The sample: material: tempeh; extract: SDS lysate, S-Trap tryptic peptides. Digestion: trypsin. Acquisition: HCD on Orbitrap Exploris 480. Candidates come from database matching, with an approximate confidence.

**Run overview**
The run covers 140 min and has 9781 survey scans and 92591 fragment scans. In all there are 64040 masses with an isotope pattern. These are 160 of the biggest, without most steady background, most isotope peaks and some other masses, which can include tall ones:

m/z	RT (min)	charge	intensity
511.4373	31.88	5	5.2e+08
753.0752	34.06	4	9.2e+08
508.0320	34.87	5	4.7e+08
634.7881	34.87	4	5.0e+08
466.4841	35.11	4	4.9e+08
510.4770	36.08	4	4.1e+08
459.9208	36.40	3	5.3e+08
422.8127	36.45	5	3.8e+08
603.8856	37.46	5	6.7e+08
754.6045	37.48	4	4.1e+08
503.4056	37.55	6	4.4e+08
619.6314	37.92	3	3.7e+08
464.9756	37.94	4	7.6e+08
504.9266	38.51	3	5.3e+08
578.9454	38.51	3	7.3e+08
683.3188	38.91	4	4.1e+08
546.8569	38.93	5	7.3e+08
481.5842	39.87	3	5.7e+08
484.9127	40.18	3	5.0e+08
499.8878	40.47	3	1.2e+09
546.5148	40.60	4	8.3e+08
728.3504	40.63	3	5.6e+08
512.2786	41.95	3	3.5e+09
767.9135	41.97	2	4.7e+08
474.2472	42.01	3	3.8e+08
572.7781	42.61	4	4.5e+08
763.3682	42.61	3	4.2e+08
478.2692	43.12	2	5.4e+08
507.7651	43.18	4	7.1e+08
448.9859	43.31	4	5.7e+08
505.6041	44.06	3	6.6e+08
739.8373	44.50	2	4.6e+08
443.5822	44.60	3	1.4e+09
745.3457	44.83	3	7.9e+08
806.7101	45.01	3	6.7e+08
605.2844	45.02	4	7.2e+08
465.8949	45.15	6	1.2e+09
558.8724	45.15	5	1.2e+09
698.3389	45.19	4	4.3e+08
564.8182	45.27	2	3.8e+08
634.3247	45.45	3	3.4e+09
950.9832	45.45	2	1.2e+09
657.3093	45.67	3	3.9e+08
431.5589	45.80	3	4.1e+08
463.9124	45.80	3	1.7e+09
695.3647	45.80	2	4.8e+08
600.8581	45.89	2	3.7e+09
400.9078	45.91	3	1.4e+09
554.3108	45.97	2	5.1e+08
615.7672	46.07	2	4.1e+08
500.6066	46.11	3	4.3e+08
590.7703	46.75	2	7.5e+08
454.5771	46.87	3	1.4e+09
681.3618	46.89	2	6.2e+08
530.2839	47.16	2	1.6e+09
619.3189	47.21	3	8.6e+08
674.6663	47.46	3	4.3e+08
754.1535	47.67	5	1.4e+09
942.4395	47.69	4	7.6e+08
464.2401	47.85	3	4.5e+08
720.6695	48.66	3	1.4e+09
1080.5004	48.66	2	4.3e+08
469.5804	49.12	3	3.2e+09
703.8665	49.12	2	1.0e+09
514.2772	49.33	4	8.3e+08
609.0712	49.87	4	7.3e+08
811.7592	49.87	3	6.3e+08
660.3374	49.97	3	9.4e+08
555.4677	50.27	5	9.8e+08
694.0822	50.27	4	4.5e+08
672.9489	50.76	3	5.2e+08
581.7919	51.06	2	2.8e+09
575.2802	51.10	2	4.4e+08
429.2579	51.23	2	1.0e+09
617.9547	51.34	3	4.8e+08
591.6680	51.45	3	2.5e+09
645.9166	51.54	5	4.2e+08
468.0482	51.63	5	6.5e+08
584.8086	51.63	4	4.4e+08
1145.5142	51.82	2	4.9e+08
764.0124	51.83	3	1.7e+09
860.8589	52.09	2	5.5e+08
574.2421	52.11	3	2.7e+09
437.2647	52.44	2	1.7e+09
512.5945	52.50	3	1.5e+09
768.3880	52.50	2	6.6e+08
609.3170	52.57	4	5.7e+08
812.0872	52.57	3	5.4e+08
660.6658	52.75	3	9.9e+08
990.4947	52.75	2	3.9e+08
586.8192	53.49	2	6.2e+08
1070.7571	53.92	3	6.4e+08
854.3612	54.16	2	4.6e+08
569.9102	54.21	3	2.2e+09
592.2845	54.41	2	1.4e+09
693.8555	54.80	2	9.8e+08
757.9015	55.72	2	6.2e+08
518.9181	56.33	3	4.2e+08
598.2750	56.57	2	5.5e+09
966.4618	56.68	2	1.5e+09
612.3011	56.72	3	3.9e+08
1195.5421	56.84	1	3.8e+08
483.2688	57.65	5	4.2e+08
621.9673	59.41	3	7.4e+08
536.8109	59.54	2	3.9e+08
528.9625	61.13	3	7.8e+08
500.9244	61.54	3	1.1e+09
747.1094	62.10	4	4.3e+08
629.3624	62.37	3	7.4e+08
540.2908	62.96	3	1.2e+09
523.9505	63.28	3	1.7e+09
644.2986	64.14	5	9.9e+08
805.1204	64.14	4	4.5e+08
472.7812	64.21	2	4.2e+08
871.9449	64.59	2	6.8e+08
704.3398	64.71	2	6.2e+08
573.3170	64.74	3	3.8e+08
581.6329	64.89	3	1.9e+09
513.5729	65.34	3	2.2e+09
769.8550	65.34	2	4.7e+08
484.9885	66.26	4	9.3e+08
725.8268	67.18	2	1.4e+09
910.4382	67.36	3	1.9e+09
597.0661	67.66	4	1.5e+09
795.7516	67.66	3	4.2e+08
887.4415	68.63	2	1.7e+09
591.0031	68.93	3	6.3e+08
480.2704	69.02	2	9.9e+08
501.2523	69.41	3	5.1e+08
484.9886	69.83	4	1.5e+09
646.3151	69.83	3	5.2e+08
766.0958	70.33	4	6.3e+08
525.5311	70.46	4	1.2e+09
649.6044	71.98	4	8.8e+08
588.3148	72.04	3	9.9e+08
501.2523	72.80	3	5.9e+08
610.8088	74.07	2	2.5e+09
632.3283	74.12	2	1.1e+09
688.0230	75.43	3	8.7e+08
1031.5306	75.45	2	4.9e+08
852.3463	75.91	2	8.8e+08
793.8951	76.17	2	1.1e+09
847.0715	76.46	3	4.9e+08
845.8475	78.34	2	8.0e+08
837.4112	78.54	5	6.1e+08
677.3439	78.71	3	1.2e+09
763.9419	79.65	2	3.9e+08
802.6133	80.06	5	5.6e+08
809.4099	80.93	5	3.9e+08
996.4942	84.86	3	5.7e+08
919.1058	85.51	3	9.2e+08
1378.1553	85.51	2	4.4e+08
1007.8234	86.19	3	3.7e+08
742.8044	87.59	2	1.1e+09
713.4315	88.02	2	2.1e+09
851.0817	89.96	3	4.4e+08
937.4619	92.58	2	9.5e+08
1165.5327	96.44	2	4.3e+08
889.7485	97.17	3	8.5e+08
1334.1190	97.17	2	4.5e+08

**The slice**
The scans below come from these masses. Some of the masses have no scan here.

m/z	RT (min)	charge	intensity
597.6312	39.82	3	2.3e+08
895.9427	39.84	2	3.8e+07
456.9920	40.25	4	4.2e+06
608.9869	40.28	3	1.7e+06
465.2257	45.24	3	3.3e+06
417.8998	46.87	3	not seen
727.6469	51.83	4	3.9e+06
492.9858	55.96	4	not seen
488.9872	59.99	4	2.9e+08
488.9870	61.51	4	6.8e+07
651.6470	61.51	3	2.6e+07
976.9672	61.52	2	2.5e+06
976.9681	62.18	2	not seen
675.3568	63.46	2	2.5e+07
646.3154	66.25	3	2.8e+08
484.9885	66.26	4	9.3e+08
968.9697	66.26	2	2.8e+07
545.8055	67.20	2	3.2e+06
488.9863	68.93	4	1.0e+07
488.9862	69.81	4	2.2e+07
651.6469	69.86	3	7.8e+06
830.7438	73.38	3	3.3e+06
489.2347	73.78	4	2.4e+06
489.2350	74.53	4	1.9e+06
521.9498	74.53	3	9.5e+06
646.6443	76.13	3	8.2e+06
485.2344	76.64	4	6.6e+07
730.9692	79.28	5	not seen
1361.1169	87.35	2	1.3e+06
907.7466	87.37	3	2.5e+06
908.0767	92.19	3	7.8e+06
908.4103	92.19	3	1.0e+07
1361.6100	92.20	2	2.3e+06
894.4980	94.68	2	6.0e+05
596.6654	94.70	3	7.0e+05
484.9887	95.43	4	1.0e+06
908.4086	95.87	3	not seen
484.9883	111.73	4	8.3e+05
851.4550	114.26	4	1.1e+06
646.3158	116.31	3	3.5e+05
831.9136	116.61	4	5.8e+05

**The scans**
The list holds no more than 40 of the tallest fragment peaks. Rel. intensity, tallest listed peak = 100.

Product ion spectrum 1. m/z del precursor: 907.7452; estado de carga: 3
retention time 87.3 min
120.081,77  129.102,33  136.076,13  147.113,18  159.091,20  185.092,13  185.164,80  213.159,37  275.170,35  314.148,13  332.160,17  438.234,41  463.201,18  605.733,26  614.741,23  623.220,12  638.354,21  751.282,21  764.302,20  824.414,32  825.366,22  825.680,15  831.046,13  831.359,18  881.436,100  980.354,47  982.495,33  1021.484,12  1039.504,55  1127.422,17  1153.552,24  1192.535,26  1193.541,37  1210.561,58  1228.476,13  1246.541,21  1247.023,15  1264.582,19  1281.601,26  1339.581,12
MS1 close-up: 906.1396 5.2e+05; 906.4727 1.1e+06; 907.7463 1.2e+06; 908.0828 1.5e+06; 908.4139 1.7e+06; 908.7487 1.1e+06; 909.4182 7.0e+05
Rank 1: VIPSFMC[Carbamidomethyl]QGGDFTAGNGTGGESIYGAK
Reliability: 99%
Matched peaks: y9 at 881.436; a2 at 185.164; immonium F at 120.081; y13 at 1210.561; y11 at 1039.504; y4 at 438.234; y13-NH3 at 1193.541; b2 at 213.159; y3 at 275.170; y1-H2O at 129.102; y10 at 982.495; y8 at 824.414; y14 at 1281.601; y12 at 1153.552; y6 at 638.354; y25-NH3 2+ at 1246.541; y14-NH3 at 1264.582; y1 at 147.113; int(PSFM) at 463.201; int(PSF) at 332.160; int(PS) at 185.092; int(PSF-H2O) at 314.148; immonium Y at 136.076; y11-H2O at 1021.484; b12 at 1339.581

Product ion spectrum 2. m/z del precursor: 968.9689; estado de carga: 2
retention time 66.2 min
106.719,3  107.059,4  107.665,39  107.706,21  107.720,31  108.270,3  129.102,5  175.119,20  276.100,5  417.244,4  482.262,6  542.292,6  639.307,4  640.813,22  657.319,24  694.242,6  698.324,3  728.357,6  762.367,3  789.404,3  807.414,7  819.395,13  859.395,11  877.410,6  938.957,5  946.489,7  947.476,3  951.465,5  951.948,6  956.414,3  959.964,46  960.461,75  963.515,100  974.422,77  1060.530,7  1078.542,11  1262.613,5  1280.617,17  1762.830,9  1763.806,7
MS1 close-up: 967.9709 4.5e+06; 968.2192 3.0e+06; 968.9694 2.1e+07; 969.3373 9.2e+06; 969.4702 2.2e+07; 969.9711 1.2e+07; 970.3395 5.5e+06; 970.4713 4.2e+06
Rank 1: IGENKDAMDGWFRLER
Reliability: 99%
Matched peaks: y7 at 963.515; b9 at 974.422; precursor-NH3 2+ at 960.461; precursor-H2O 2+ at 959.964; b6 at 657.319; y10 2+ at 640.813; y1 at 175.119; y10 at 1280.617; y13 2+ at 819.395; b8 at 859.395; y8 at 1078.542; b15 at 1762.830; y7-NH3 at 946.489; y8-H2O at 1060.530; b5 at 542.292; b7 at 728.357; y10-H2O at 1262.613; y3 at 417.244; b6-H2O at 639.307; b9-H2O at 956.414; y11 2+ at 698.324; y12 2+ at 762.367

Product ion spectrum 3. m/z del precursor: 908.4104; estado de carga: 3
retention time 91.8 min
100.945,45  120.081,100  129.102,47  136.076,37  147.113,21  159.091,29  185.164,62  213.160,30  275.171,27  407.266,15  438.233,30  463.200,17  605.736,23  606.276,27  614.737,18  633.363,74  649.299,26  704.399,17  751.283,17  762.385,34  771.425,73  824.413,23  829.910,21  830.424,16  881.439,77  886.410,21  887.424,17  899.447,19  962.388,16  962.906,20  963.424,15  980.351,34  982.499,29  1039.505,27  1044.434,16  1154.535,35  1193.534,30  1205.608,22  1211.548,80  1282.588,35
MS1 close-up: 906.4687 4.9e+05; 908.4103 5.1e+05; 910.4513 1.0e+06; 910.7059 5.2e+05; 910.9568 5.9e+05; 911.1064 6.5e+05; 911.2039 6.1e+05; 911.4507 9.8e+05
Rank 1: VIPSFMC[Carbamidomethyl]QGGDFTAGN[Deamidated]GTGGESIYGAK at M+1
Reliability: 90%
Matched peaks: immonium F at 120.081; y13 at 1211.548; y9 at 881.439; a2 at 185.164; y1-H2O at 129.102; immonium Y at 136.076; y12 at 1154.535; y14 at 1282.588; b2 at 213.160; y13-H2O at 1193.534; y4 at 438.233; y13 2+ at 606.276; y11 at 1039.505; y3 at 275.171; y8 at 824.413; y1 at 147.113; int(PSFM) at 463.200

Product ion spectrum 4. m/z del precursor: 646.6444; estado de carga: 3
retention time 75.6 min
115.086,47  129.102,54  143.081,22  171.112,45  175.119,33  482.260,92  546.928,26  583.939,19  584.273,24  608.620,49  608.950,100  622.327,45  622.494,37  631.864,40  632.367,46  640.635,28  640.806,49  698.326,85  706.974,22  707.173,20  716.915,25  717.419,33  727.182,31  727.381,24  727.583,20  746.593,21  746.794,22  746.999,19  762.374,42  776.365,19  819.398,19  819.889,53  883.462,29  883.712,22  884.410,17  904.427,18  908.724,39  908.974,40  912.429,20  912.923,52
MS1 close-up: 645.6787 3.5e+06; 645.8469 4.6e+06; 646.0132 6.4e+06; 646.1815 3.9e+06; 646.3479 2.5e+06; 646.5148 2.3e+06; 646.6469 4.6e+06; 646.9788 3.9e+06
Relative to scan 2, the neutral mass is about 0.99 Da heavier. Shared peaks include scan 2's y1, y11 2+ and y12 2+. Moved by the same mass, divided by the ion's charge: scan 2's y13 2+ to 819.889.
Rank 1: IGEN[Deamidated]KDAMDGWFRLER
Reliability: 98%
Matched peaks: y15 3+ at 608.950; y7 2+ at 482.260; y11 2+ at 698.326; y13 2+ at 819.889; y15 2+ at 912.923; b2 at 171.112; y12 2+ at 762.374; y1 at 175.119; precursor-H2O 3+ at 640.635; y13 3+ at 546.928; y14 2+ at 884.410

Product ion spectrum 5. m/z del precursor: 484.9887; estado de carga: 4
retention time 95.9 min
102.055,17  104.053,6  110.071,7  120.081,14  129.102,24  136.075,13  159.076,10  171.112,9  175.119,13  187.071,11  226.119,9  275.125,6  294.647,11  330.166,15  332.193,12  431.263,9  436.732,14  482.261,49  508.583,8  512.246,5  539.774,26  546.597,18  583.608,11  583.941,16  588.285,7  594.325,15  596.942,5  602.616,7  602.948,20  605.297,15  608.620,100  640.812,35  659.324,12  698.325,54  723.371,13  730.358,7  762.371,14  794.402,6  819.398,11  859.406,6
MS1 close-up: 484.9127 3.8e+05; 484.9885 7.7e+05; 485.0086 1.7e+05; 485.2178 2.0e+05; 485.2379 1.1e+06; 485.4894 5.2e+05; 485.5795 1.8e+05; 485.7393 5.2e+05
The same neutral mass as scan 2, at another charge, but 30 min later. Recurring here: scan 2's y1, y10 2+, y11 2+, y12 2+ and y13 2+.
Rank 1: IGENKDAMDGWFRLER
Reliability: 99%
Matched peaks: y15 3+ at 608.620; y11 2+ at 698.325; y7 2+ at 482.261; y10 2+ at 640.812; y8 2+ at 539.774; y13 3+ at 546.597; immonium E at 102.055; y9 2+ at 605.297; y12 2+ at 762.371; immonium F at 120.081; y1 at 175.119; y13 2+ at 819.398; int(GE) at 187.071; int(GE-CO) at 159.076; b2 at 171.112; y12 3+ at 508.583; immonium M at 104.053
Looks chimeric with: HHLAEAAEYVGQK (3+, m/z 484.91): b2 at 275.125; y3 at 332.193; y4 at 431.263; b5 at 588.285; y5 at 594.325; b6 at 659.324; b7 at 730.358; y7 at 794.402; b8 at 859.406

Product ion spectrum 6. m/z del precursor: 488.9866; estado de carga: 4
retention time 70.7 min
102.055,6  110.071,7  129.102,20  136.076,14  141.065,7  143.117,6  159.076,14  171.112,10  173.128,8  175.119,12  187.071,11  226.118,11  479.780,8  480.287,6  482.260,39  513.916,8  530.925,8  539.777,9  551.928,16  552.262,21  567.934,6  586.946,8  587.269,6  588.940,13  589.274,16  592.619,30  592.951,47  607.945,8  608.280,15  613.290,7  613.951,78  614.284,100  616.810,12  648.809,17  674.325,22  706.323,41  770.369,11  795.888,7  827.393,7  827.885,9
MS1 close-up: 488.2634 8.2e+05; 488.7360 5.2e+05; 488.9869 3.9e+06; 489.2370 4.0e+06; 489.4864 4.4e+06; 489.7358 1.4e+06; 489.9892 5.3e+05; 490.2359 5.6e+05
Against scan 5, this peptide measures about 15.99 Da heavier. The peaks in common include that scan's b2, y1, y7 2+ and y8 2+. Shifted by that mass, divided by the ion's charge: that scan's y9 2+ to 613.290, y10 2+ to 648.809, y11 2+ to 706.323, y12 2+ to 770.369, y12 3+ to 513.916.
Rank 1: IGENKDAM[Oxidation]DGWFRLER
Reliability: 99%
Matched peaks: y15 3+ iso1 at 614.284; y15 3+ at 613.951; y11 2+ at 706.323; y7 2+ at 482.260; y11-CH4SO 2+ at 674.325; y13 3+ iso1 at 552.262; y10 2+ at 648.809; y13 3+ at 551.928; y1 at 175.119; y10-CH4SO 2+ at 616.810; y12 2+ at 770.369; b2 at 171.112; y8 2+ at 539.777; y12 3+ at 513.916; y9 2+ at 613.290; y13 2+ at 827.393; a2 at 143.117; immonium E at 102.055

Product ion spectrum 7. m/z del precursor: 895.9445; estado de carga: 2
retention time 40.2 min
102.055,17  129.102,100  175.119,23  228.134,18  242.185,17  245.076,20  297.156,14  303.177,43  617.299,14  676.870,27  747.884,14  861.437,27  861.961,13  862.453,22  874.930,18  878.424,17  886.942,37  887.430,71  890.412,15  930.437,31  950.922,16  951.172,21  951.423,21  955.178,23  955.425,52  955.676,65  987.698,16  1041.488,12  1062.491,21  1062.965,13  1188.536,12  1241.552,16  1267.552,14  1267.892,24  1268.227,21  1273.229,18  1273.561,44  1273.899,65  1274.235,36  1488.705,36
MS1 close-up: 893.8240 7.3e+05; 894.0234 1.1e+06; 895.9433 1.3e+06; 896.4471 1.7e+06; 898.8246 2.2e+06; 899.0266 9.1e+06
Rank 1: VLFSREEGQQQGEQR
Reliability: 90%
Matched peaks: precursor-NH3 2+ at 887.430; y2 at 303.177; precursor-H2O 2+ at 886.942; b13 at 1488.705; y8 at 930.437; b7 at 861.437; y1 at 175.119; immonium E at 102.055; y5 at 617.299

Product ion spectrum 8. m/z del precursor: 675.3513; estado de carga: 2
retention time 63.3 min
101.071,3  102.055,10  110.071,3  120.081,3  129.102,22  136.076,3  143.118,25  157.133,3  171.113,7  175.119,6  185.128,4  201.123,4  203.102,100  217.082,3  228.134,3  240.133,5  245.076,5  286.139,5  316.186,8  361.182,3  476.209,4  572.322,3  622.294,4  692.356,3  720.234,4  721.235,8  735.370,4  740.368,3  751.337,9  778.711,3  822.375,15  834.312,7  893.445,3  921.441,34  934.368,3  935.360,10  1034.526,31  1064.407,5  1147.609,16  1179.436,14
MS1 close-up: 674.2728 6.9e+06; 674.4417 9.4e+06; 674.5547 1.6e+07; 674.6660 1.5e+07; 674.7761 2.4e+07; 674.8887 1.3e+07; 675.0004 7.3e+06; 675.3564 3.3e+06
Rank 1: AVDAQHEAVILPS
Reliability: 90%
Matched peaks: y2 at 203.102; b9 at 921.441; b10 at 1034.526; a2 at 143.118; b11 at 1147.609; b8 at 822.375; immonium E at 102.055; b7 at 751.337; y3 at 316.186; b2 at 171.113; b3 at 286.139; b6 at 622.294; immonium H at 110.071; a9 at 893.445; immonium Q at 101.071

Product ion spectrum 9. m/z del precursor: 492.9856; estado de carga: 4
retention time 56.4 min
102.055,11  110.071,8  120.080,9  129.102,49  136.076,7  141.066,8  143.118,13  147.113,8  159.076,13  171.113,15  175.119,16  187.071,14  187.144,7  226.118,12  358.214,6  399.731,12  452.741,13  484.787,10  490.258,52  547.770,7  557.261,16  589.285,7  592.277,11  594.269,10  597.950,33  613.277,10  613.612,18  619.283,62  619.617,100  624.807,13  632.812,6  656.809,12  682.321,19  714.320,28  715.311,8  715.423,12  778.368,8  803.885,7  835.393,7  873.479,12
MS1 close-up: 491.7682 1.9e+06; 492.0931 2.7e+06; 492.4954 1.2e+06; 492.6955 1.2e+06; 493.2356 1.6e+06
Against scan 6, the neutral mass is about 16.00 Da heavier. Recurring here: that scan's b2 and y1. Shifted by that mass, divided by the ion's charge: scan 6's y7 2+ to 490.258, y8 2+ to 547.770, y10 2+ to 656.809, y11 2+ to 714.320, y12 2+ to 778.368.
Rank 1: IGENKDAM[Oxidation]DGW[Oxidation]FRLER
Reliability: 70%
Matched peaks: y15 3+ iso1 at 619.617; y15 3+ at 619.283; y7 2+ at 490.258; y11 2+ at 714.320; y11-CH4SO 2+ at 682.321; y1 at 175.119; y13 3+ at 557.261; b2 at 171.113; a2 at 143.118; y10-CH4SO 2+ at 624.807; y6-H2O 2+ at 452.741; y10 2+ at 656.809; immonium E at 102.055; immonium F at 120.080; y12 2+ at 778.368; y13 2+ at 835.393; y8 2+ at 547.770

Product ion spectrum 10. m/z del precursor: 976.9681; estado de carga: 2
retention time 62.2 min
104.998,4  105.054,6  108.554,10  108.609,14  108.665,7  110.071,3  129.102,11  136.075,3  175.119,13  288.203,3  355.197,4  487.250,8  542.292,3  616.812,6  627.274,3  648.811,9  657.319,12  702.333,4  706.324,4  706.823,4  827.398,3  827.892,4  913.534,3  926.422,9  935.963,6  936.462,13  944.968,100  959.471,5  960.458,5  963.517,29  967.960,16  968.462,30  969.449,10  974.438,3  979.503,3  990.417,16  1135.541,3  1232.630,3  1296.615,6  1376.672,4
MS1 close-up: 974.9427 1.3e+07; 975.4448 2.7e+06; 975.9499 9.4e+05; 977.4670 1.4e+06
The same neutral mass as scan 6, at another charge, but 8 min earlier. Recurring here: scan 6's y1, y10 2+, y11 2+ and y13 2+.
Rank 1: IGENKDAM[Oxidation]DGWFRLER
Reliability: 90%
Matched peaks: precursor-CH4SO 2+ at 944.968; precursor-NH3 2+ at 968.462; y7 at 963.517; precursor-H2O 2+ at 967.960; b9 at 990.417; y1 at 175.119; b6 at 657.319; y10 2+ at 648.811; b9-CH4SO at 926.422; y10 at 1296.615; y10-CH4SO 2+ at 616.812; y11 2+ iso1 at 706.823; y11 2+ at 706.324; y13 2+ at 827.398; b5 at 542.292

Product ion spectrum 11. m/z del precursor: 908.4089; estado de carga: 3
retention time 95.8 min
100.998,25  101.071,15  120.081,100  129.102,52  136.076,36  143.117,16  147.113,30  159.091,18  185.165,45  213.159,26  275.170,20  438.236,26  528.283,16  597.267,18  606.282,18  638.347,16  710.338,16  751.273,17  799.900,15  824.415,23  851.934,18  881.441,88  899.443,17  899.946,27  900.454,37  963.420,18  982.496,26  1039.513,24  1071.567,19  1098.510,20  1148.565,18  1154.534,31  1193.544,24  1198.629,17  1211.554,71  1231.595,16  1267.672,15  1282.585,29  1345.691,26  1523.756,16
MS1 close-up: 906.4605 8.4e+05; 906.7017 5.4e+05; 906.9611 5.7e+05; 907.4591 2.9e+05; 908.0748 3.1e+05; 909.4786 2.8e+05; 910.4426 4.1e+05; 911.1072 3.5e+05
Rank 1: VIPSFMC[Carbamidomethyl]QGGDFTAGN[Deamidated]GTGGESIYGAK at M+1
Reliability: 90%
Matched peaks: immonium F at 120.081; y9 at 881.441; y13 at 1211.554; y1-H2O at 129.102; a2 at 185.165; immonium Y at 136.076; y12 at 1154.534; y1 at 147.113; y14 at 1282.585; y4 at 438.236; y10 at 982.496; b2 at 213.159; y11 at 1039.513; y13-H2O at 1193.544; y8 at 824.415; y3 at 275.170; y13-H2O 2+ at 597.267; y13 2+ at 606.282; y6 at 638.347; immonium Q at 101.071

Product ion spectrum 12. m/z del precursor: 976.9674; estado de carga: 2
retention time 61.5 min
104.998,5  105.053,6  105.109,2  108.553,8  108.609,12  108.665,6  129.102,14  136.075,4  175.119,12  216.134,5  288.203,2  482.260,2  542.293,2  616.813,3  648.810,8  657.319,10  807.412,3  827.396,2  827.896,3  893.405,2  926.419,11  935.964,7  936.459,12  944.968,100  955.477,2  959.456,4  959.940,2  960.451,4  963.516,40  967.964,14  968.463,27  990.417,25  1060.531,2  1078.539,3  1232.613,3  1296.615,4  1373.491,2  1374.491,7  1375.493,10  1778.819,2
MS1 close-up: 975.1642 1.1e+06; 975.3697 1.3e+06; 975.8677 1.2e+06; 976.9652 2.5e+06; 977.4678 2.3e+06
Same precursor as scan 10. Shared peaks include scan 10's b5, b6, b9, y1, y7, y10, y10 2+ and y13 2+.
Rank 1: IGENKDAM[Oxidation]DGWFRLER
Reliability: 90%
Matched peaks: precursor-CH4SO 2+ at 944.968; y7 at 963.516; precursor-H2O 2+ iso1 at 968.463; b9 at 990.417; precursor-H2O 2+ at 967.964; y1 at 175.119; b9-CH4SO at 926.419; b6 at 657.319; y10 2+ at 648.810; y10 at 1296.615; y13 2+ iso1 at 827.896; y10-CH4SO 2+ at 616.813; y8 at 1078.539; y10-CH4SO at 1232.613; y13 2+ at 827.396; y8-H2O at 1060.531; b15 at 1778.819; b5 at 542.293

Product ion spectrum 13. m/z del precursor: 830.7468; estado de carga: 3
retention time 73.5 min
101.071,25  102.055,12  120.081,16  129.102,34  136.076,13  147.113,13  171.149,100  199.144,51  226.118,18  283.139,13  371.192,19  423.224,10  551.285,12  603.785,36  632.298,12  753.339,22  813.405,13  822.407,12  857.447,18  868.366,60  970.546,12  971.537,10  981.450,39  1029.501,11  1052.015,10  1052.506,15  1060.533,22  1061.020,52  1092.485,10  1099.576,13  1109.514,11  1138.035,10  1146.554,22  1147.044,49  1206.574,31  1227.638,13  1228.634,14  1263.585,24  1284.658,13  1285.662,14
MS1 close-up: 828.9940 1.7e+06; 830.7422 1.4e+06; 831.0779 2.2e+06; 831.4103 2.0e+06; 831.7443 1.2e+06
Rank 1: VVGDPFKGGIEQGPQIDSDQFEK
Reliability: 99%
Matched peaks: a2 at 171.149; y7 at 868.366; b2 at 199.144; y8 at 981.450; y10 2+ at 603.785; y1-H2O at 129.102; y10 at 1206.574; immonium Q at 101.071; y11 at 1263.585; y19 2+ at 1060.533; y21 2+ at 1146.554; y6 at 753.339; b4 at 371.192; int(PQ) at 226.118; b9 at 857.447; immonium F at 120.081; b13 iso1 at 1285.662; b12 iso1 at 1228.634; b13 at 1284.658; b11 at 1099.576; b12 at 1227.638; y1 at 147.113; int(QGP) at 283.139; y11 2+ at 632.298; y4 at 551.285; immonium E at 102.055; b10 at 970.546; y9 at 1109.514; y9-NH3 at 1092.485; y3 at 423.224; y19-NH3 2+ at 1052.015; y21-NH3 2+ at 1138.035

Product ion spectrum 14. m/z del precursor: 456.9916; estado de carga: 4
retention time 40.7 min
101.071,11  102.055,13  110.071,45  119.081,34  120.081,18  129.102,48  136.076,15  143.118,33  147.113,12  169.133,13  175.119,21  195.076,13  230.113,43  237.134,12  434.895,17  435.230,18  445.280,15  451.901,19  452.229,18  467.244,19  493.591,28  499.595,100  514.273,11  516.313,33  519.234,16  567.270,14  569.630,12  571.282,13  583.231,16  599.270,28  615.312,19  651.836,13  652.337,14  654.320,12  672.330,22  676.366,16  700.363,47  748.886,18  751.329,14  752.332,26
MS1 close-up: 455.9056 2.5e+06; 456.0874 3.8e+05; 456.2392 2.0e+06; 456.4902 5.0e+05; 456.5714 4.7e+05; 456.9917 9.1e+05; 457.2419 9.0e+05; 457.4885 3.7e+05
Rank 1: TQVPPHSVQVHTTTHR
Reliability: 90%
Matched peaks: y13 3+ at 499.595; y12 2+ at 700.363; immonium H at 110.071; b2 at 230.113; y1 at 175.119; y12 3+ at 467.244; y13 2+ at 748.886; y11 3+ iso1 at 435.230; y11 3+ at 434.895; y11 2+ iso1 at 652.337; y11 2+ at 651.836; immonium Q at 101.071; y4 at 514.273

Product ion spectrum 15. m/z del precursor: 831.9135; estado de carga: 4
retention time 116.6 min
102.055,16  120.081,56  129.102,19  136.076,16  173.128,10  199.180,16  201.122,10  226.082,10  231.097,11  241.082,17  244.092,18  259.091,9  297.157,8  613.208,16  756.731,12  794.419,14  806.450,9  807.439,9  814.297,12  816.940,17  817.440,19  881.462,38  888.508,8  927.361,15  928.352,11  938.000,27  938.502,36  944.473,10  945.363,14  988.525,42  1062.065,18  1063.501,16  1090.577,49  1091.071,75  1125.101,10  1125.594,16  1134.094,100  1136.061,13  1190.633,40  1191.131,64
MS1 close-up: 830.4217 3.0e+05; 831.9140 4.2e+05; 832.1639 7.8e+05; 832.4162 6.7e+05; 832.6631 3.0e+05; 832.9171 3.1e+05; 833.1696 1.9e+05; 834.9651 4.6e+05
Rank 1: EEENEGGSILSGFTLEFLEHAFSVDKQIAK
Reliability: 90%
Matched peaks: y20 2+ at 1134.094; y19 2+ iso1 at 1091.071; y21 2+ iso1 at 1191.131; immonium F at 120.081; y19 2+ at 1090.577; y17 2+ at 988.525; y21 2+ at 1190.633; y15 2+ at 881.462; y16 2+ iso1 at 938.502; y16 2+ at 938.000; y14 2+ iso1 at 817.440; y1-H2O at 129.102; y18 2+ at 1062.065; int(EN) at 244.092; y14 2+ at 816.940; b2-H2O at 241.082; a1 at 102.055; y20-NH3 2+ at 1125.594; b5-H2O at 613.208; b9-H2O at 927.361; b9 at 945.363; b8-H2O at 814.297; a2 at 231.097; b9-NH3 at 928.352; y2-NH3 at 201.122; int(EN-H2O) at 226.082; y20-H2O 2+ at 1125.101; b2 at 259.091; y8 at 888.508

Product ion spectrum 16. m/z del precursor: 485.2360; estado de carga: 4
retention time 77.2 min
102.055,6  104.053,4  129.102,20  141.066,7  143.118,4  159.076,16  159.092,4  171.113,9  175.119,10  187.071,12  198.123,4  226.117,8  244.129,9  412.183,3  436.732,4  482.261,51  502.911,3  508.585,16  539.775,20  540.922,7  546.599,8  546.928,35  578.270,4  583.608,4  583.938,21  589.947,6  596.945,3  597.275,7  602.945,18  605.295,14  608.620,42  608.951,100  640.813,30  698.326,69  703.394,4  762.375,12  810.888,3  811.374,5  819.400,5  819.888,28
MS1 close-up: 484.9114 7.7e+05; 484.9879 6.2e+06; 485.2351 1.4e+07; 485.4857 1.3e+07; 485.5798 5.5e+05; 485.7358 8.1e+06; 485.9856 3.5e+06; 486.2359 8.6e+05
The same neutral mass as scan 4, at another charge, but 2 min later. Recurring here: scan 4's b2, y1, y7 2+, y11 2+, y12 2+, y13 2+, y13 3+ and y15 3+.
Rank 1: IGEN[Deamidated]KDAMDGWFRLER
Reliability: 80%
Alternatives: IGENKDAMDGWFRLER at M+1 (prob. 15%)
The 1 Da shift has two readings: isotope or deamidation.
Matched peaks (top candidate): y15 3+ at 608.951; y11 2+ at 698.326; y7 2+ at 482.261; y13 3+ at 546.928; y10 2+ at 640.813; y13 2+ at 819.888; y8 2+ at 539.775; y12 3+ at 508.585; int(GE-CO) at 159.076; y9 2+ at 605.295; y12 2+ at 762.375; int(GE) at 187.071; y1 at 175.119; int(N[Deamidated]K) at 244.129; b2 at 171.113; y14 3+ at 589.947; immonium E at 102.055; y13-NH3 2+ at 811.374; y5-NH3 at 703.394; a2 at 143.118; immonium M at 104.053; immonium W at 159.092; y13-H2O 2+ at 810.888

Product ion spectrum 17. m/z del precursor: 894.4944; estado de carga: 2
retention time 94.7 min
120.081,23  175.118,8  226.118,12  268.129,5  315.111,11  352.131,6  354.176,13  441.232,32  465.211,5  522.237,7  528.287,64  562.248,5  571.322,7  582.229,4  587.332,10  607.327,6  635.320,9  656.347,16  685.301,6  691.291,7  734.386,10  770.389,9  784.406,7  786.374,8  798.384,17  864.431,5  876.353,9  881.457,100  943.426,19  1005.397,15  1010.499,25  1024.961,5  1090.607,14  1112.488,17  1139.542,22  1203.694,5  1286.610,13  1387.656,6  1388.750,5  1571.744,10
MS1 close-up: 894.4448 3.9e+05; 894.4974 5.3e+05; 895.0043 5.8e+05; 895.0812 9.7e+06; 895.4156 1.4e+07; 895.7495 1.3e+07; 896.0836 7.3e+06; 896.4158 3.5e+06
Rank 1: VTGAAGQIGYALVPMIAR
Reliability: 90%
Matched peaks: y10 at 1090.607; y5 at 587.332; y1 at 175.118; y11 at 1203.694

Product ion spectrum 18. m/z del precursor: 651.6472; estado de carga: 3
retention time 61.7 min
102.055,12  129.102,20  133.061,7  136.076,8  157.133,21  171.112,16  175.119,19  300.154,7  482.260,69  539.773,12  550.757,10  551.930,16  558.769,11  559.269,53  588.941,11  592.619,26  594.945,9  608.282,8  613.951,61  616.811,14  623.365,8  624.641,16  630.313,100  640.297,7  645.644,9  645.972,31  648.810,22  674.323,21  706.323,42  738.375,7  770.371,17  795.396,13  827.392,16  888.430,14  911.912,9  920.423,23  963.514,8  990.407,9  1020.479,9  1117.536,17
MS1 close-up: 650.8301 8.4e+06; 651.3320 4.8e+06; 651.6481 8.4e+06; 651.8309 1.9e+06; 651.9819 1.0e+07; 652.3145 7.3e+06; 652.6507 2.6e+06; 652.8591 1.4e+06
Same neutral mass as scan 12, in a different charge state and at about the same time. The peaks in common include that scan's y1, y7, y10 2+ and y13 2+.
Rank 1: IGENKDAM[Oxidation]DGWFRLER
Reliability: 99%
Matched peaks: precursor-CH4SO 3+ at 630.313; y7 2+ at 482.260; y15 3+ at 613.951; y11 2+ at 706.323; precursor-NH3 3+ at 645.972; y15 2+ at 920.423; y10 2+ at 648.810; y11-CH4SO 2+ at 674.323; y1 at 175.119; y12 2+ at 770.371; b2 at 171.112; y13 3+ at 551.930; y13 2+ at 827.392; y10-CH4SO 2+ at 616.811; y15-CH4SO 2+ at 888.430; y13-CH4SO 2+ at 795.396; y8 2+ at 539.773; immonium E at 102.055; precursor-H2O 3+ at 645.644; y14 3+ at 594.945; y15-NH3 2+ at 911.912; y7 at 963.514; y12-CH4SO 2+ at 738.375; b6-NH3 at 640.297; b3 at 300.154

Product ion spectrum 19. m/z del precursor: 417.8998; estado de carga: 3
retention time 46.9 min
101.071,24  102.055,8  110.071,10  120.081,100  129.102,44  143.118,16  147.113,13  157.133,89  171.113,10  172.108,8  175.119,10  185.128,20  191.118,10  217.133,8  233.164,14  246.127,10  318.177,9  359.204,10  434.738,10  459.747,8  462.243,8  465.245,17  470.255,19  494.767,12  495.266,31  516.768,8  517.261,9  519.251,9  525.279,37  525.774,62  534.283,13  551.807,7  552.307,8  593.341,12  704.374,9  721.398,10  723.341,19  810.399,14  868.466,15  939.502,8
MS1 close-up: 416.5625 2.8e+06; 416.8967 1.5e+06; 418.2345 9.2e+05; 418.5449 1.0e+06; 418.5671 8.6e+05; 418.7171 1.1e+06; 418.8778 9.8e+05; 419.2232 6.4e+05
Rank 1: ALQAFQKFGNK
Reliability: 99%
Matched peaks: immonium F at 120.081; a2 at 157.133; y9-NH3 2+ at 525.774; y1-H2O at 129.102; immonium Q at 101.071; b2 at 185.128; y8 2+ at 470.255; y4 at 465.245; y7 at 868.466; y1 at 147.113; y9 2+ at 534.283; y5 at 593.341; y6 at 721.398; y7 2+ at 434.738; y6-NH3 at 704.374; y3 at 318.177; y8 at 939.502

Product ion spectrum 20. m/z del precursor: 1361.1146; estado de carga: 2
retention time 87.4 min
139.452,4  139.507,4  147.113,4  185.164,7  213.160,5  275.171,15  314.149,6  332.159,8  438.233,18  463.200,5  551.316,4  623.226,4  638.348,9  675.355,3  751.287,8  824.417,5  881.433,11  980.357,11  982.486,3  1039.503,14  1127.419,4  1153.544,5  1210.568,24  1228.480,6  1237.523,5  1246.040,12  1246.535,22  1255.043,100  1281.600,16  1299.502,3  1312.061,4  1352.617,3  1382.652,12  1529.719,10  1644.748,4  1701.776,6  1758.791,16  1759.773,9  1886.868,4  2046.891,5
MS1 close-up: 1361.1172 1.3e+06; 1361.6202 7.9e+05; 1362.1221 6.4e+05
The same neutral mass as scan 1, at another charge and at about the same time. The peaks in common include that scan's y6, y8, y9, y10, y11, y12, y13 and y14.
Rank 1: VIPSFMC[Carbamidomethyl]QGGDFTAGNGTGGESIYGAK
Reliability: 99%
Matched peaks: y25 2+ at 1255.043; y13 at 1210.568; y25-NH3 2+ at 1246.535; y4 at 438.233; y14 at 1281.600; y19 at 1758.791; y3 at 275.171; y11 at 1039.503; y25-H2O 2+ at 1246.040; y15 at 1382.652; y9 at 881.433; y16 at 1529.719; y6 at 638.348; int(PSFMC[Carbamidomethyl]Q) at 751.287; int(PSF) at 332.159; a2 at 185.164; int(PSF-H2O) at 314.149; y18 at 1701.776; y21 at 2046.891; int(PSFM) at 463.200; y12 at 1153.544; b2 at 213.160; y8 at 824.417; y17 at 1644.748; y1 at 147.113; y5 at 551.316; y20 at 1886.868; precursor-NH3 2+ at 1352.617; y10 at 982.486; b6 at 675.355

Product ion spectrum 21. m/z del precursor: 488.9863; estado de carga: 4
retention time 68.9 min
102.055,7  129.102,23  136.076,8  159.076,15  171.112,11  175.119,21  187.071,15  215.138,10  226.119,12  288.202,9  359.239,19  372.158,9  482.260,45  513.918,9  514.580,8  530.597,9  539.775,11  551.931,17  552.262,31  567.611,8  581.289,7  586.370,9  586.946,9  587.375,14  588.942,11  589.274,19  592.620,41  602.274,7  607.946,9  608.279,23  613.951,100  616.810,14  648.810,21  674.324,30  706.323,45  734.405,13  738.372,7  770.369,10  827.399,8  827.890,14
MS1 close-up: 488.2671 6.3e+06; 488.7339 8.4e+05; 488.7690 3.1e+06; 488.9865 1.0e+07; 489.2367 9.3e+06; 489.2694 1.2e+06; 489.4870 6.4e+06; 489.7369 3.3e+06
The same precursor as scan 6, but 2 min earlier. The peaks in common include that scan's y8 2+, y10 2+, y11 2+, y12 2+, y12 3+, y13 2+, y13 3+ and y15 3+.
Rank 1: IGENKDAM[Oxidation]DGWFRLER
Reliability: 99%
Matched peaks: y15 3+ at 613.951; y7 2+ at 482.260; y11 2+ at 706.323; y13 3+ iso1 at 552.262; y11-CH4SO 2+ at 674.324; y10 2+ at 648.810; y1 at 175.119; y13 3+ at 551.931; int(GE-CO) at 159.076; int(GE) at 187.071; y10-CH4SO 2+ at 616.810; y8 2+ at 539.775; b2 at 171.112; y12 2+ at 770.369; y12 3+ at 513.918; y13 2+ at 827.399; y12-CH4SO 2+ at 738.372; immonium E at 102.055

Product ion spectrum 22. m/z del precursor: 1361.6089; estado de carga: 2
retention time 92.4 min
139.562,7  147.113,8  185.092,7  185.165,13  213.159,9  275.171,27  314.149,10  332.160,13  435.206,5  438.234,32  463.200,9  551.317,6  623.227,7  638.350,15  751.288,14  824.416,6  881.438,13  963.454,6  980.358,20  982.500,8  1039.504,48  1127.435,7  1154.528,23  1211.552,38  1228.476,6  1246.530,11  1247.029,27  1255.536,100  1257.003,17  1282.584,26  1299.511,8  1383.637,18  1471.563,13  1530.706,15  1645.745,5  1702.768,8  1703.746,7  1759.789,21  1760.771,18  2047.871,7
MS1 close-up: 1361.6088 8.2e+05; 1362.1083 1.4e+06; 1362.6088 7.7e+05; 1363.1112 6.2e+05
Relative to scan 20, this peptide measures about 0.99 Da heavier. Shared peaks include that scan's y1, y3, y4, y5, y6, y8, y9 and y11. Moved by the same mass: that scan's y12 to 1154.528, y13 to 1211.552, y14 to 1282.584, y15 to 1383.637, y16 to 1530.706.
Rank 1: VIPSFMC[Carbamidomethyl]QGGDFTAGN[Deamidated]GTGGESIYGAK
Reliability: 99%
Matched peaks: y25 2+ at 1255.536; y11 at 1039.504; y13 at 1211.552; y4 at 438.234; y3 at 275.171; y25-NH3 2+ at 1247.029; y14 at 1282.584; y12 at 1154.528; y19 at 1759.789; y15 at 1383.637; y6 at 638.350; y16 at 1530.706; int(PSFMC[Carbamidomethyl]Q) at 751.288; int(PSF) at 332.160; a2 at 185.165; y9 at 881.438; y25-H2O 2+ at 1246.530; int(PSF-H2O) at 314.149; int(PSFM) at 463.200; b2 at 213.159; y18 at 1702.768; y1 at 147.113; int(PSFMC[Carbamidomethyl]) at 623.227; y21 at 2047.871; int(PS) at 185.092; b8 at 963.454; y8 at 824.416; y5 at 551.317; y17 at 1645.745

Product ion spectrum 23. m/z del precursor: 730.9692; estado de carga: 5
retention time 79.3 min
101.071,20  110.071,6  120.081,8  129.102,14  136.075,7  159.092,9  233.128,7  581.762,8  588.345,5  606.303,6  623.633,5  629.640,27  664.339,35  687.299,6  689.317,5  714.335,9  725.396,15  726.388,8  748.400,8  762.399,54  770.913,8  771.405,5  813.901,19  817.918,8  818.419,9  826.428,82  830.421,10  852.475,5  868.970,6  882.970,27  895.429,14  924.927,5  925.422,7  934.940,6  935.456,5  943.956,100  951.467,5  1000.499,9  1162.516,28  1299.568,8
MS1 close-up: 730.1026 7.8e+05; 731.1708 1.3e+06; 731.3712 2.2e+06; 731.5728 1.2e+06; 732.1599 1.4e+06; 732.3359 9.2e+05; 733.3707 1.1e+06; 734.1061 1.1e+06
Rank 1: KNNDQSLSNRLGPVQLPYTLLHPNSEEGLTC[Carbamidomethyl]R
Reliability: 90%
Matched peaks: y16 2+ at 943.956; b15 2+ at 826.428; b14 2+ at 762.399; b12 2+ at 664.339; y10 at 1162.516; y16 3+ at 629.640; b16 2+ at 882.970; immonium Q at 101.071; y14 2+ at 813.901; int(PYTLLH) at 725.396; y15 2+ at 895.429; y17 2+ at 1000.499; b15-NH3 2+ iso1 at 818.419; y10 2+ at 581.762; b15-NH3 2+ at 817.918; y11 at 1299.568; immonium Y at 136.075; b6 at 687.299; y5 at 606.303; immonium H at 110.071

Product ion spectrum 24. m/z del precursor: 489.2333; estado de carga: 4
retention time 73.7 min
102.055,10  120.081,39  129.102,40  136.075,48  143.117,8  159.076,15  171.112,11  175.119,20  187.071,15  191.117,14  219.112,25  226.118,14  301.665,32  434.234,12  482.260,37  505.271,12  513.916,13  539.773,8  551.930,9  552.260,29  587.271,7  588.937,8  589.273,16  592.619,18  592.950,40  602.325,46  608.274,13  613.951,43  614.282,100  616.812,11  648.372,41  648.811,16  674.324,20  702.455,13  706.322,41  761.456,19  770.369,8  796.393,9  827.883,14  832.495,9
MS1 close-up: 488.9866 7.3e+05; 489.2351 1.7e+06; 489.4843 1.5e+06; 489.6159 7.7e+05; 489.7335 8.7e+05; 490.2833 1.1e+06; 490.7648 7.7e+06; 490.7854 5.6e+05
Relative to scan 10, the neutral mass is about 0.98 Da heavier. Shared peaks include scan 10's y1, y10 2+ and y11 2+. Moved by the same mass, divided by the ion's charge: that scan's y13 2+ to 827.883.
Rank 1: IGEN[Deamidated]KDAM[Oxidation]DGWFRLER
Reliability: 95%
Matched peaks: y15 3+ at 614.282; y11 2+ at 706.322; immonium F at 120.081; y7 2+ at 482.260; y13 3+ at 552.260; y11-CH4SO 2+ at 674.324; y1 at 175.119; y10 2+ at 648.811; y13 2+ at 827.883; y12 3+ at 513.916; b2 at 171.112; y10-CH4SO 2+ at 616.812; immonium E at 102.055; y8 2+ at 539.773; a2 at 143.117; y12 2+ at 770.369

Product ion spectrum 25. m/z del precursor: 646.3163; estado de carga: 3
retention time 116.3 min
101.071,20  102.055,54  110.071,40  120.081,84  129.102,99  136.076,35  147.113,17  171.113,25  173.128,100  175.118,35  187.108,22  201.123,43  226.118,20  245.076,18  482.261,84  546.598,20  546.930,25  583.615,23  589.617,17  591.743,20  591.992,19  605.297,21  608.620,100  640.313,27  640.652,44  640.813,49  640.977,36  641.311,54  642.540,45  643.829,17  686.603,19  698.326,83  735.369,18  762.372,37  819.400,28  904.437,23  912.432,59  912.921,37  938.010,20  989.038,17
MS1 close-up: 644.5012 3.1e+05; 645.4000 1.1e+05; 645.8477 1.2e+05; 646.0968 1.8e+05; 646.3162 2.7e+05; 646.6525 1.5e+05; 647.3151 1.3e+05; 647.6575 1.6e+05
Same neutral mass as scan 5, at another charge, but 20 min later. The peaks in common include that scan's y7 2+, y9 2+, y10 2+, y11 2+, y12 2+, y13 2+, y13 3+ and y15 3+.
Rank 1: IGENKDAMDGWFRLER
Reliability: 99%
Matched peaks: y15 3+ at 608.620; immonium F at 120.081; y7 2+ at 482.261; y11 2+ at 698.326; y15 2+ at 912.432; y10 2+ iso1 at 641.311; immonium E at 102.055; y10 2+ at 640.813; precursor-H2O 3+ iso1 at 640.652; y12 2+ at 762.372; y1 at 175.118; y13 2+ at 819.400; precursor-H2O 3+ at 640.313; b2 at 171.113; y13 3+ iso1 at 546.930; y9 2+ at 605.297; y13 3+ at 546.598; y14 3+ at 589.617

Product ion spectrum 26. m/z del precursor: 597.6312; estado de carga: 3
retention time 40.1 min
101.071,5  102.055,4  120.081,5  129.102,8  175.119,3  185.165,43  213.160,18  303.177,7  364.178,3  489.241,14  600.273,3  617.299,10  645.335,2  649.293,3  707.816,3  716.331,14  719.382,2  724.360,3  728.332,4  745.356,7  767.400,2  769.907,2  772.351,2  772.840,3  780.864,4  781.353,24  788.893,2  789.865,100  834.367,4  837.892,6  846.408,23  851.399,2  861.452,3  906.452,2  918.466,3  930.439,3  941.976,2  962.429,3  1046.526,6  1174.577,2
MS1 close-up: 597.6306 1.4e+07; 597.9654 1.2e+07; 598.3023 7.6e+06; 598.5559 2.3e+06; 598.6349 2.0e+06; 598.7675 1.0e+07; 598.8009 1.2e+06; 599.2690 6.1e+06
Same neutral mass as scan 7, in a different charge state and at about the same time. Recurring here: that scan's b7, y1, y2, y5 and y8.
Rank 1: VLFSREEGQQQGEQR
Reliability: 99%
Matched peaks: y13 2+ at 789.865; a2 at 185.165; y13-NH3 2+ at 781.353; y14 2+ at 846.408; b2 at 213.160; y12 2+ at 716.331; y4 at 489.241; y5 at 617.299; y2 at 303.177; y6 at 745.356; y14-NH3 2+ at 837.892; b9 at 1046.526; immonium F at 120.081; immonium Q at 101.071; y13-H2O 2+ at 780.864; y6-NH3 at 728.332; immonium E at 102.055; y1 at 175.119; y5-NH3 at 600.273; b8 at 918.466; y12-NH3 2+ at 707.816; y8 at 930.439; b7 at 861.452; y6-H2O 2+ at 364.178; b10 at 1174.577

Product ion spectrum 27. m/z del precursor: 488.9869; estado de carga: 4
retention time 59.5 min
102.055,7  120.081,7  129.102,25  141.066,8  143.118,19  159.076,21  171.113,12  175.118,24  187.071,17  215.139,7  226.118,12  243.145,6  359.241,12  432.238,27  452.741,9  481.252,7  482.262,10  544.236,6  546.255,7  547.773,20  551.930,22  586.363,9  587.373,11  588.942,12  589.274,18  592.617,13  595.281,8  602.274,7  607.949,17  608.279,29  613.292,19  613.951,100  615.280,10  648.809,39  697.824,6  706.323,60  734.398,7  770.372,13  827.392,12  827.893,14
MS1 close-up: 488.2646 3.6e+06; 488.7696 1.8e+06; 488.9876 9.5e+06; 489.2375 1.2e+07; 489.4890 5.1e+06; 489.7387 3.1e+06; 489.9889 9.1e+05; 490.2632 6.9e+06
The same precursor as scan 6, but 11 min earlier. Recurring here: that scan's y7 2+, y9 2+, y10 2+, y11 2+, y12 2+, y13 2+, y13 3+ and y15 3+.
Rank 1: IGENKDAM[Oxidation]DGWFRLER
Reliability: 55%
Alternatives: IGENKDAMDGW[Oxidation]FRLER (prob. 15%)
The peaks do not settle the modification site.
Matched peaks (top candidate): y15 3+ at 613.951; y11 2+ at 706.323; y10 2+ at 648.809; y1 at 175.118; y13 3+ at 551.930; int(GE-CO) at 159.076; a2 at 143.118; y9 2+ at 613.292; int(GE) at 187.071; y13 2+ iso1 at 827.893; y12 2+ at 770.372; b2 at 171.113; y13 2+ at 827.392; y7 2+ at 482.262; immonium F at 120.081; immonium E at 102.055; int(NK) at 243.145

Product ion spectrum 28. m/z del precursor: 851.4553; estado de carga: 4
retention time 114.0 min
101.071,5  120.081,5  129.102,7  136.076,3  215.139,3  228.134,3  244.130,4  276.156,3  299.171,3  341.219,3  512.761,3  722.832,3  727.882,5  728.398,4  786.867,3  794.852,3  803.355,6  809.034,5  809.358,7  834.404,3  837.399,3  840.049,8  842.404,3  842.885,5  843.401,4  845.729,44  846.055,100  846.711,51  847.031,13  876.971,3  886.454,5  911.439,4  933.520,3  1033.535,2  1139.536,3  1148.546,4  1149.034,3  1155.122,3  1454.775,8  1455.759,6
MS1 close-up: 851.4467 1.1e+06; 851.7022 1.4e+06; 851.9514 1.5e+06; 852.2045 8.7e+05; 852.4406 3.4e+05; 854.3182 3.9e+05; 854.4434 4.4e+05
Rank 1: no peptide assigned

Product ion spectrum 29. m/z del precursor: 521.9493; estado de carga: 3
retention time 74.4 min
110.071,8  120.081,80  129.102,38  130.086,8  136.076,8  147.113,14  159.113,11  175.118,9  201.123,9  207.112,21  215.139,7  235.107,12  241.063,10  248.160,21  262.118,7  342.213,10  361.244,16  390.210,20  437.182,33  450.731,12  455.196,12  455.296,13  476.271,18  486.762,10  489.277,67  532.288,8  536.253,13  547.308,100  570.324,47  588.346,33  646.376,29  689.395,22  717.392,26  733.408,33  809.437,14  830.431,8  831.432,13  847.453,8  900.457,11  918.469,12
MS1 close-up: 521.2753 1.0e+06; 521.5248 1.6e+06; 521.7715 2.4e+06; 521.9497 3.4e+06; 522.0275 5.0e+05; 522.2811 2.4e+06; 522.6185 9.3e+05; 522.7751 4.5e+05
Rank 1: KNVLDFNSVADLTK
Reliability: 99%
Matched peaks: y5 at 547.308; immonium F at 120.081; b5 at 570.324; y1-H2O at 129.102; y7 at 733.408; y6 at 646.376; b6 at 717.392; a6 at 689.395; y2 at 248.160; y4 at 476.271; y3 at 361.244; y1 at 147.113; b7 at 831.432; b4 at 455.296; b8-H2O 2+ at 450.731; b8 at 918.469; b8-H2O at 900.457; b3 at 342.213; y8-NH3 at 830.431; y8 at 847.453; y1-NH3 at 130.086; int(LT) at 215.139; int(FN) at 262.118

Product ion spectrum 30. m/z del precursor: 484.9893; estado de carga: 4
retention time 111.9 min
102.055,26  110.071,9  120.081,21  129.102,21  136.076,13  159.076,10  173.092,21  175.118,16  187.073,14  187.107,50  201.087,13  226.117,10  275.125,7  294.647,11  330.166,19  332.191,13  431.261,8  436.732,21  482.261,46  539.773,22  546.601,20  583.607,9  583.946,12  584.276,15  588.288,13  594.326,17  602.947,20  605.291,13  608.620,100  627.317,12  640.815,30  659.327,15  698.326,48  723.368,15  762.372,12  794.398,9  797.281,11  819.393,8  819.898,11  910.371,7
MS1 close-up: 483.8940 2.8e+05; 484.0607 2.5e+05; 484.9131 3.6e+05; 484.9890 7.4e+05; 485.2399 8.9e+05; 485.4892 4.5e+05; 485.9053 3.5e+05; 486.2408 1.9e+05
Same neutral mass as scan 25, at another charge, but 4 min earlier. Recurring here: that scan's y7 2+, y9 2+, y10 2+, y11 2+, y12 2+, y13 2+, y13 3+ and y15 3+.
Rank 1: IGENKDAMDGWFRLER
Reliability: 99%
Matched peaks: y15 3+ at 608.620; y11 2+ at 698.326; y7 2+ at 482.261; y10 2+ at 640.815; immonium E at 102.055; y8 2+ at 539.773; immonium F at 120.081; y13 3+ at 546.601; y1 at 175.118; int(GE) at 187.073; y9 2+ at 605.291; y12 2+ at 762.372; y13 2+ iso1 at 819.898; int(GE-CO) at 159.076; y13 2+ at 819.393
Looks chimeric with: HHLAEAAEYVGQK (3+, m/z 484.91): b2 at 275.125; y3 at 332.191; y4 at 431.261; b5 at 588.288; y5 at 594.326; b6 at 659.327; y6 at 723.368; y7 at 794.398

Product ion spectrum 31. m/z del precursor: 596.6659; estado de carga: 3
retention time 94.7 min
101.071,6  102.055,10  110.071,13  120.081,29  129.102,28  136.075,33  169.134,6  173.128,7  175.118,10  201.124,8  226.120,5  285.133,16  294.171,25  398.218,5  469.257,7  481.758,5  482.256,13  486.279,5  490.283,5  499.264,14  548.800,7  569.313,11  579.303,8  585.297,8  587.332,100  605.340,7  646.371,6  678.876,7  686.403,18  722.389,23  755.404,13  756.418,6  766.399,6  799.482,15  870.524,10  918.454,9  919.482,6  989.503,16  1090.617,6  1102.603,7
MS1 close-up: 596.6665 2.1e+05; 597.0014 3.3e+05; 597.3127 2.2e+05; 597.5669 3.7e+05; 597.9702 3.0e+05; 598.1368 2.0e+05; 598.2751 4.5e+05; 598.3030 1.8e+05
Same neutral mass as scan 17, in a different charge state and at about the same time. Recurring here: that scan's y1, y5 and y10.
Rank 1: VTGAAGQIGYALVPMIAR
Reliability: 99%
Matched peaks: y5 at 587.332; immonium Y at 136.075; y5 2+ at 294.171; y6 at 686.403; b11 at 989.503; y7 at 799.482; b9 at 755.404; y8 at 870.524; y1 at 175.118; b10 at 918.454; b7 at 585.297; b2 at 201.124; a2 at 173.128; b12 at 1102.603; immonium Q at 101.071; y10 at 1090.617; y4 at 490.283

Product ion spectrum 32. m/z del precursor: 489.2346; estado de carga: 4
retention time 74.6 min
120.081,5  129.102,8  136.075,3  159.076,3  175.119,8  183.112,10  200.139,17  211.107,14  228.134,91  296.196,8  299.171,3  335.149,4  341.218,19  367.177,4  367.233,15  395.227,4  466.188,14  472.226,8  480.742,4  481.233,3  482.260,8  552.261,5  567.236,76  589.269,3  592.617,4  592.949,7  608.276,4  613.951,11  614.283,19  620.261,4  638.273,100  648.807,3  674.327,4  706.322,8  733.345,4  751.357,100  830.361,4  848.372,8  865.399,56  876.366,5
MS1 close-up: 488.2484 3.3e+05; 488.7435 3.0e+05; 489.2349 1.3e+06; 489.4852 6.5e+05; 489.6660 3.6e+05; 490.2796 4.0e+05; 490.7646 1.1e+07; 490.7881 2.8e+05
Same precursor as scan 24. Shared peaks include that scan's y1, y7 2+, y10 2+, y11 2+, y13 3+ and y15 3+.
Rank 1: IGEN[Deamidated]KDAM[Oxidation]DGWFRLER
Reliability: 55%
Alternatives: IGENKDAM[Oxidation]DGWFRLER at M+1 (prob. 10%)
The 1 Da shift has two readings: isotope or deamidation.
Matched peaks (top candidate): y15 3+ at 614.283; y11 2+ at 706.322; y7 2+ at 482.260; y1 at 175.119; immonium F at 120.081; b8 at 876.366; y13 3+ at 552.261; y11-CH4SO 2+ at 674.327; y10 2+ at 648.807

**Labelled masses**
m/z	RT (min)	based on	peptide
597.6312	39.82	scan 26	VLFSREEGQQQGEQR
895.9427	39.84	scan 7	VLFSREEGQQQGEQR
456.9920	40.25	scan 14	TQVPPHSVQVHTTTHR
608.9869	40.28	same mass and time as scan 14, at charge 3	TQVPPHSVQVHTTTHR
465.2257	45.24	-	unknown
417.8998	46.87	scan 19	ALQAFQKFGNK
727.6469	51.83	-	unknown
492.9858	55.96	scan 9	IGENKDAM[Oxidation]DGW[Oxidation]FRLER (uncertain)
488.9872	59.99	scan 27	IGENKDAM[Oxidation]DGWFRLER (uncertain)
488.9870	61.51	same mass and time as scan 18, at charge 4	IGENKDAM[Oxidation]DGWFRLER
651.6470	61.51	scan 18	IGENKDAM[Oxidation]DGWFRLER
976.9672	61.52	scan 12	IGENKDAM[Oxidation]DGWFRLER
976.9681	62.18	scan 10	IGENKDAM[Oxidation]DGWFRLER
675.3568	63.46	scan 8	AVDAQHEAVILPS
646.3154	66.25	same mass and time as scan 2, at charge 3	IGENKDAMDGWFRLER
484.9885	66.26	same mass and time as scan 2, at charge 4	IGENKDAMDGWFRLER
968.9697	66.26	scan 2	IGENKDAMDGWFRLER
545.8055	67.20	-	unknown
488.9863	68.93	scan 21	IGENKDAM[Oxidation]DGWFRLER
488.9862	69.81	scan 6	IGENKDAM[Oxidation]DGWFRLER
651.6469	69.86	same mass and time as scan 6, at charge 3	IGENKDAM[Oxidation]DGWFRLER
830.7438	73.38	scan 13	VVGDPFKGGIEQGPQIDSDQFEK
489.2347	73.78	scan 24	IGEN[Deamidated]KDAM[Oxidation]DGWFRLER
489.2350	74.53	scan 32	IGEN[Deamidated]KDAM[Oxidation]DGWFRLER (uncertain)
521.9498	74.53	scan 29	KNVLDFNSVADLTK
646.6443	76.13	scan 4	IGEN[Deamidated]KDAMDGWFRLER
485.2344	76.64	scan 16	IGEN[Deamidated]KDAMDGWFRLER (uncertain)
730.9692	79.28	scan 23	KNNDQSLSNRLGPVQLPYTLLHPNSEEGLTC[Carbamidomethyl]R
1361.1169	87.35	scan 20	VIPSFMC[Carbamidomethyl]QGGDFTAGNGTGGESIYGAK
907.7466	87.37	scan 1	VIPSFMC[Carbamidomethyl]QGGDFTAGNGTGGESIYGAK
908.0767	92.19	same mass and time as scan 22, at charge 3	VIPSFMC[Carbamidomethyl]QGGDFTAGN[Deamidated]GTGGESIYGAK
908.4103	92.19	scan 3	VIPSFMC[Carbamidomethyl]QGGDFTAGN[Deamidated]GTGGESIYGAK at M+1
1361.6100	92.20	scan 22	VIPSFMC[Carbamidomethyl]QGGDFTAGN[Deamidated]GTGGESIYGAK
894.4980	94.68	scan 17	VTGAAGQIGYALVPMIAR
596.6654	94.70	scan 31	VTGAAGQIGYALVPMIAR
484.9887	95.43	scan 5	IGENKDAMDGWFRLER
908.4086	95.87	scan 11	VIPSFMC[Carbamidomethyl]QGGDFTAGN[Deamidated]GTGGESIYGAK at M+1
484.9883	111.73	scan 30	IGENKDAMDGWFRLER
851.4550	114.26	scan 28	unknown
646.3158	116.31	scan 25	IGENKDAMDGWFRLER
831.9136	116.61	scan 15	EEENEGGSILSGFTLEFLEHAFSVDKQIAK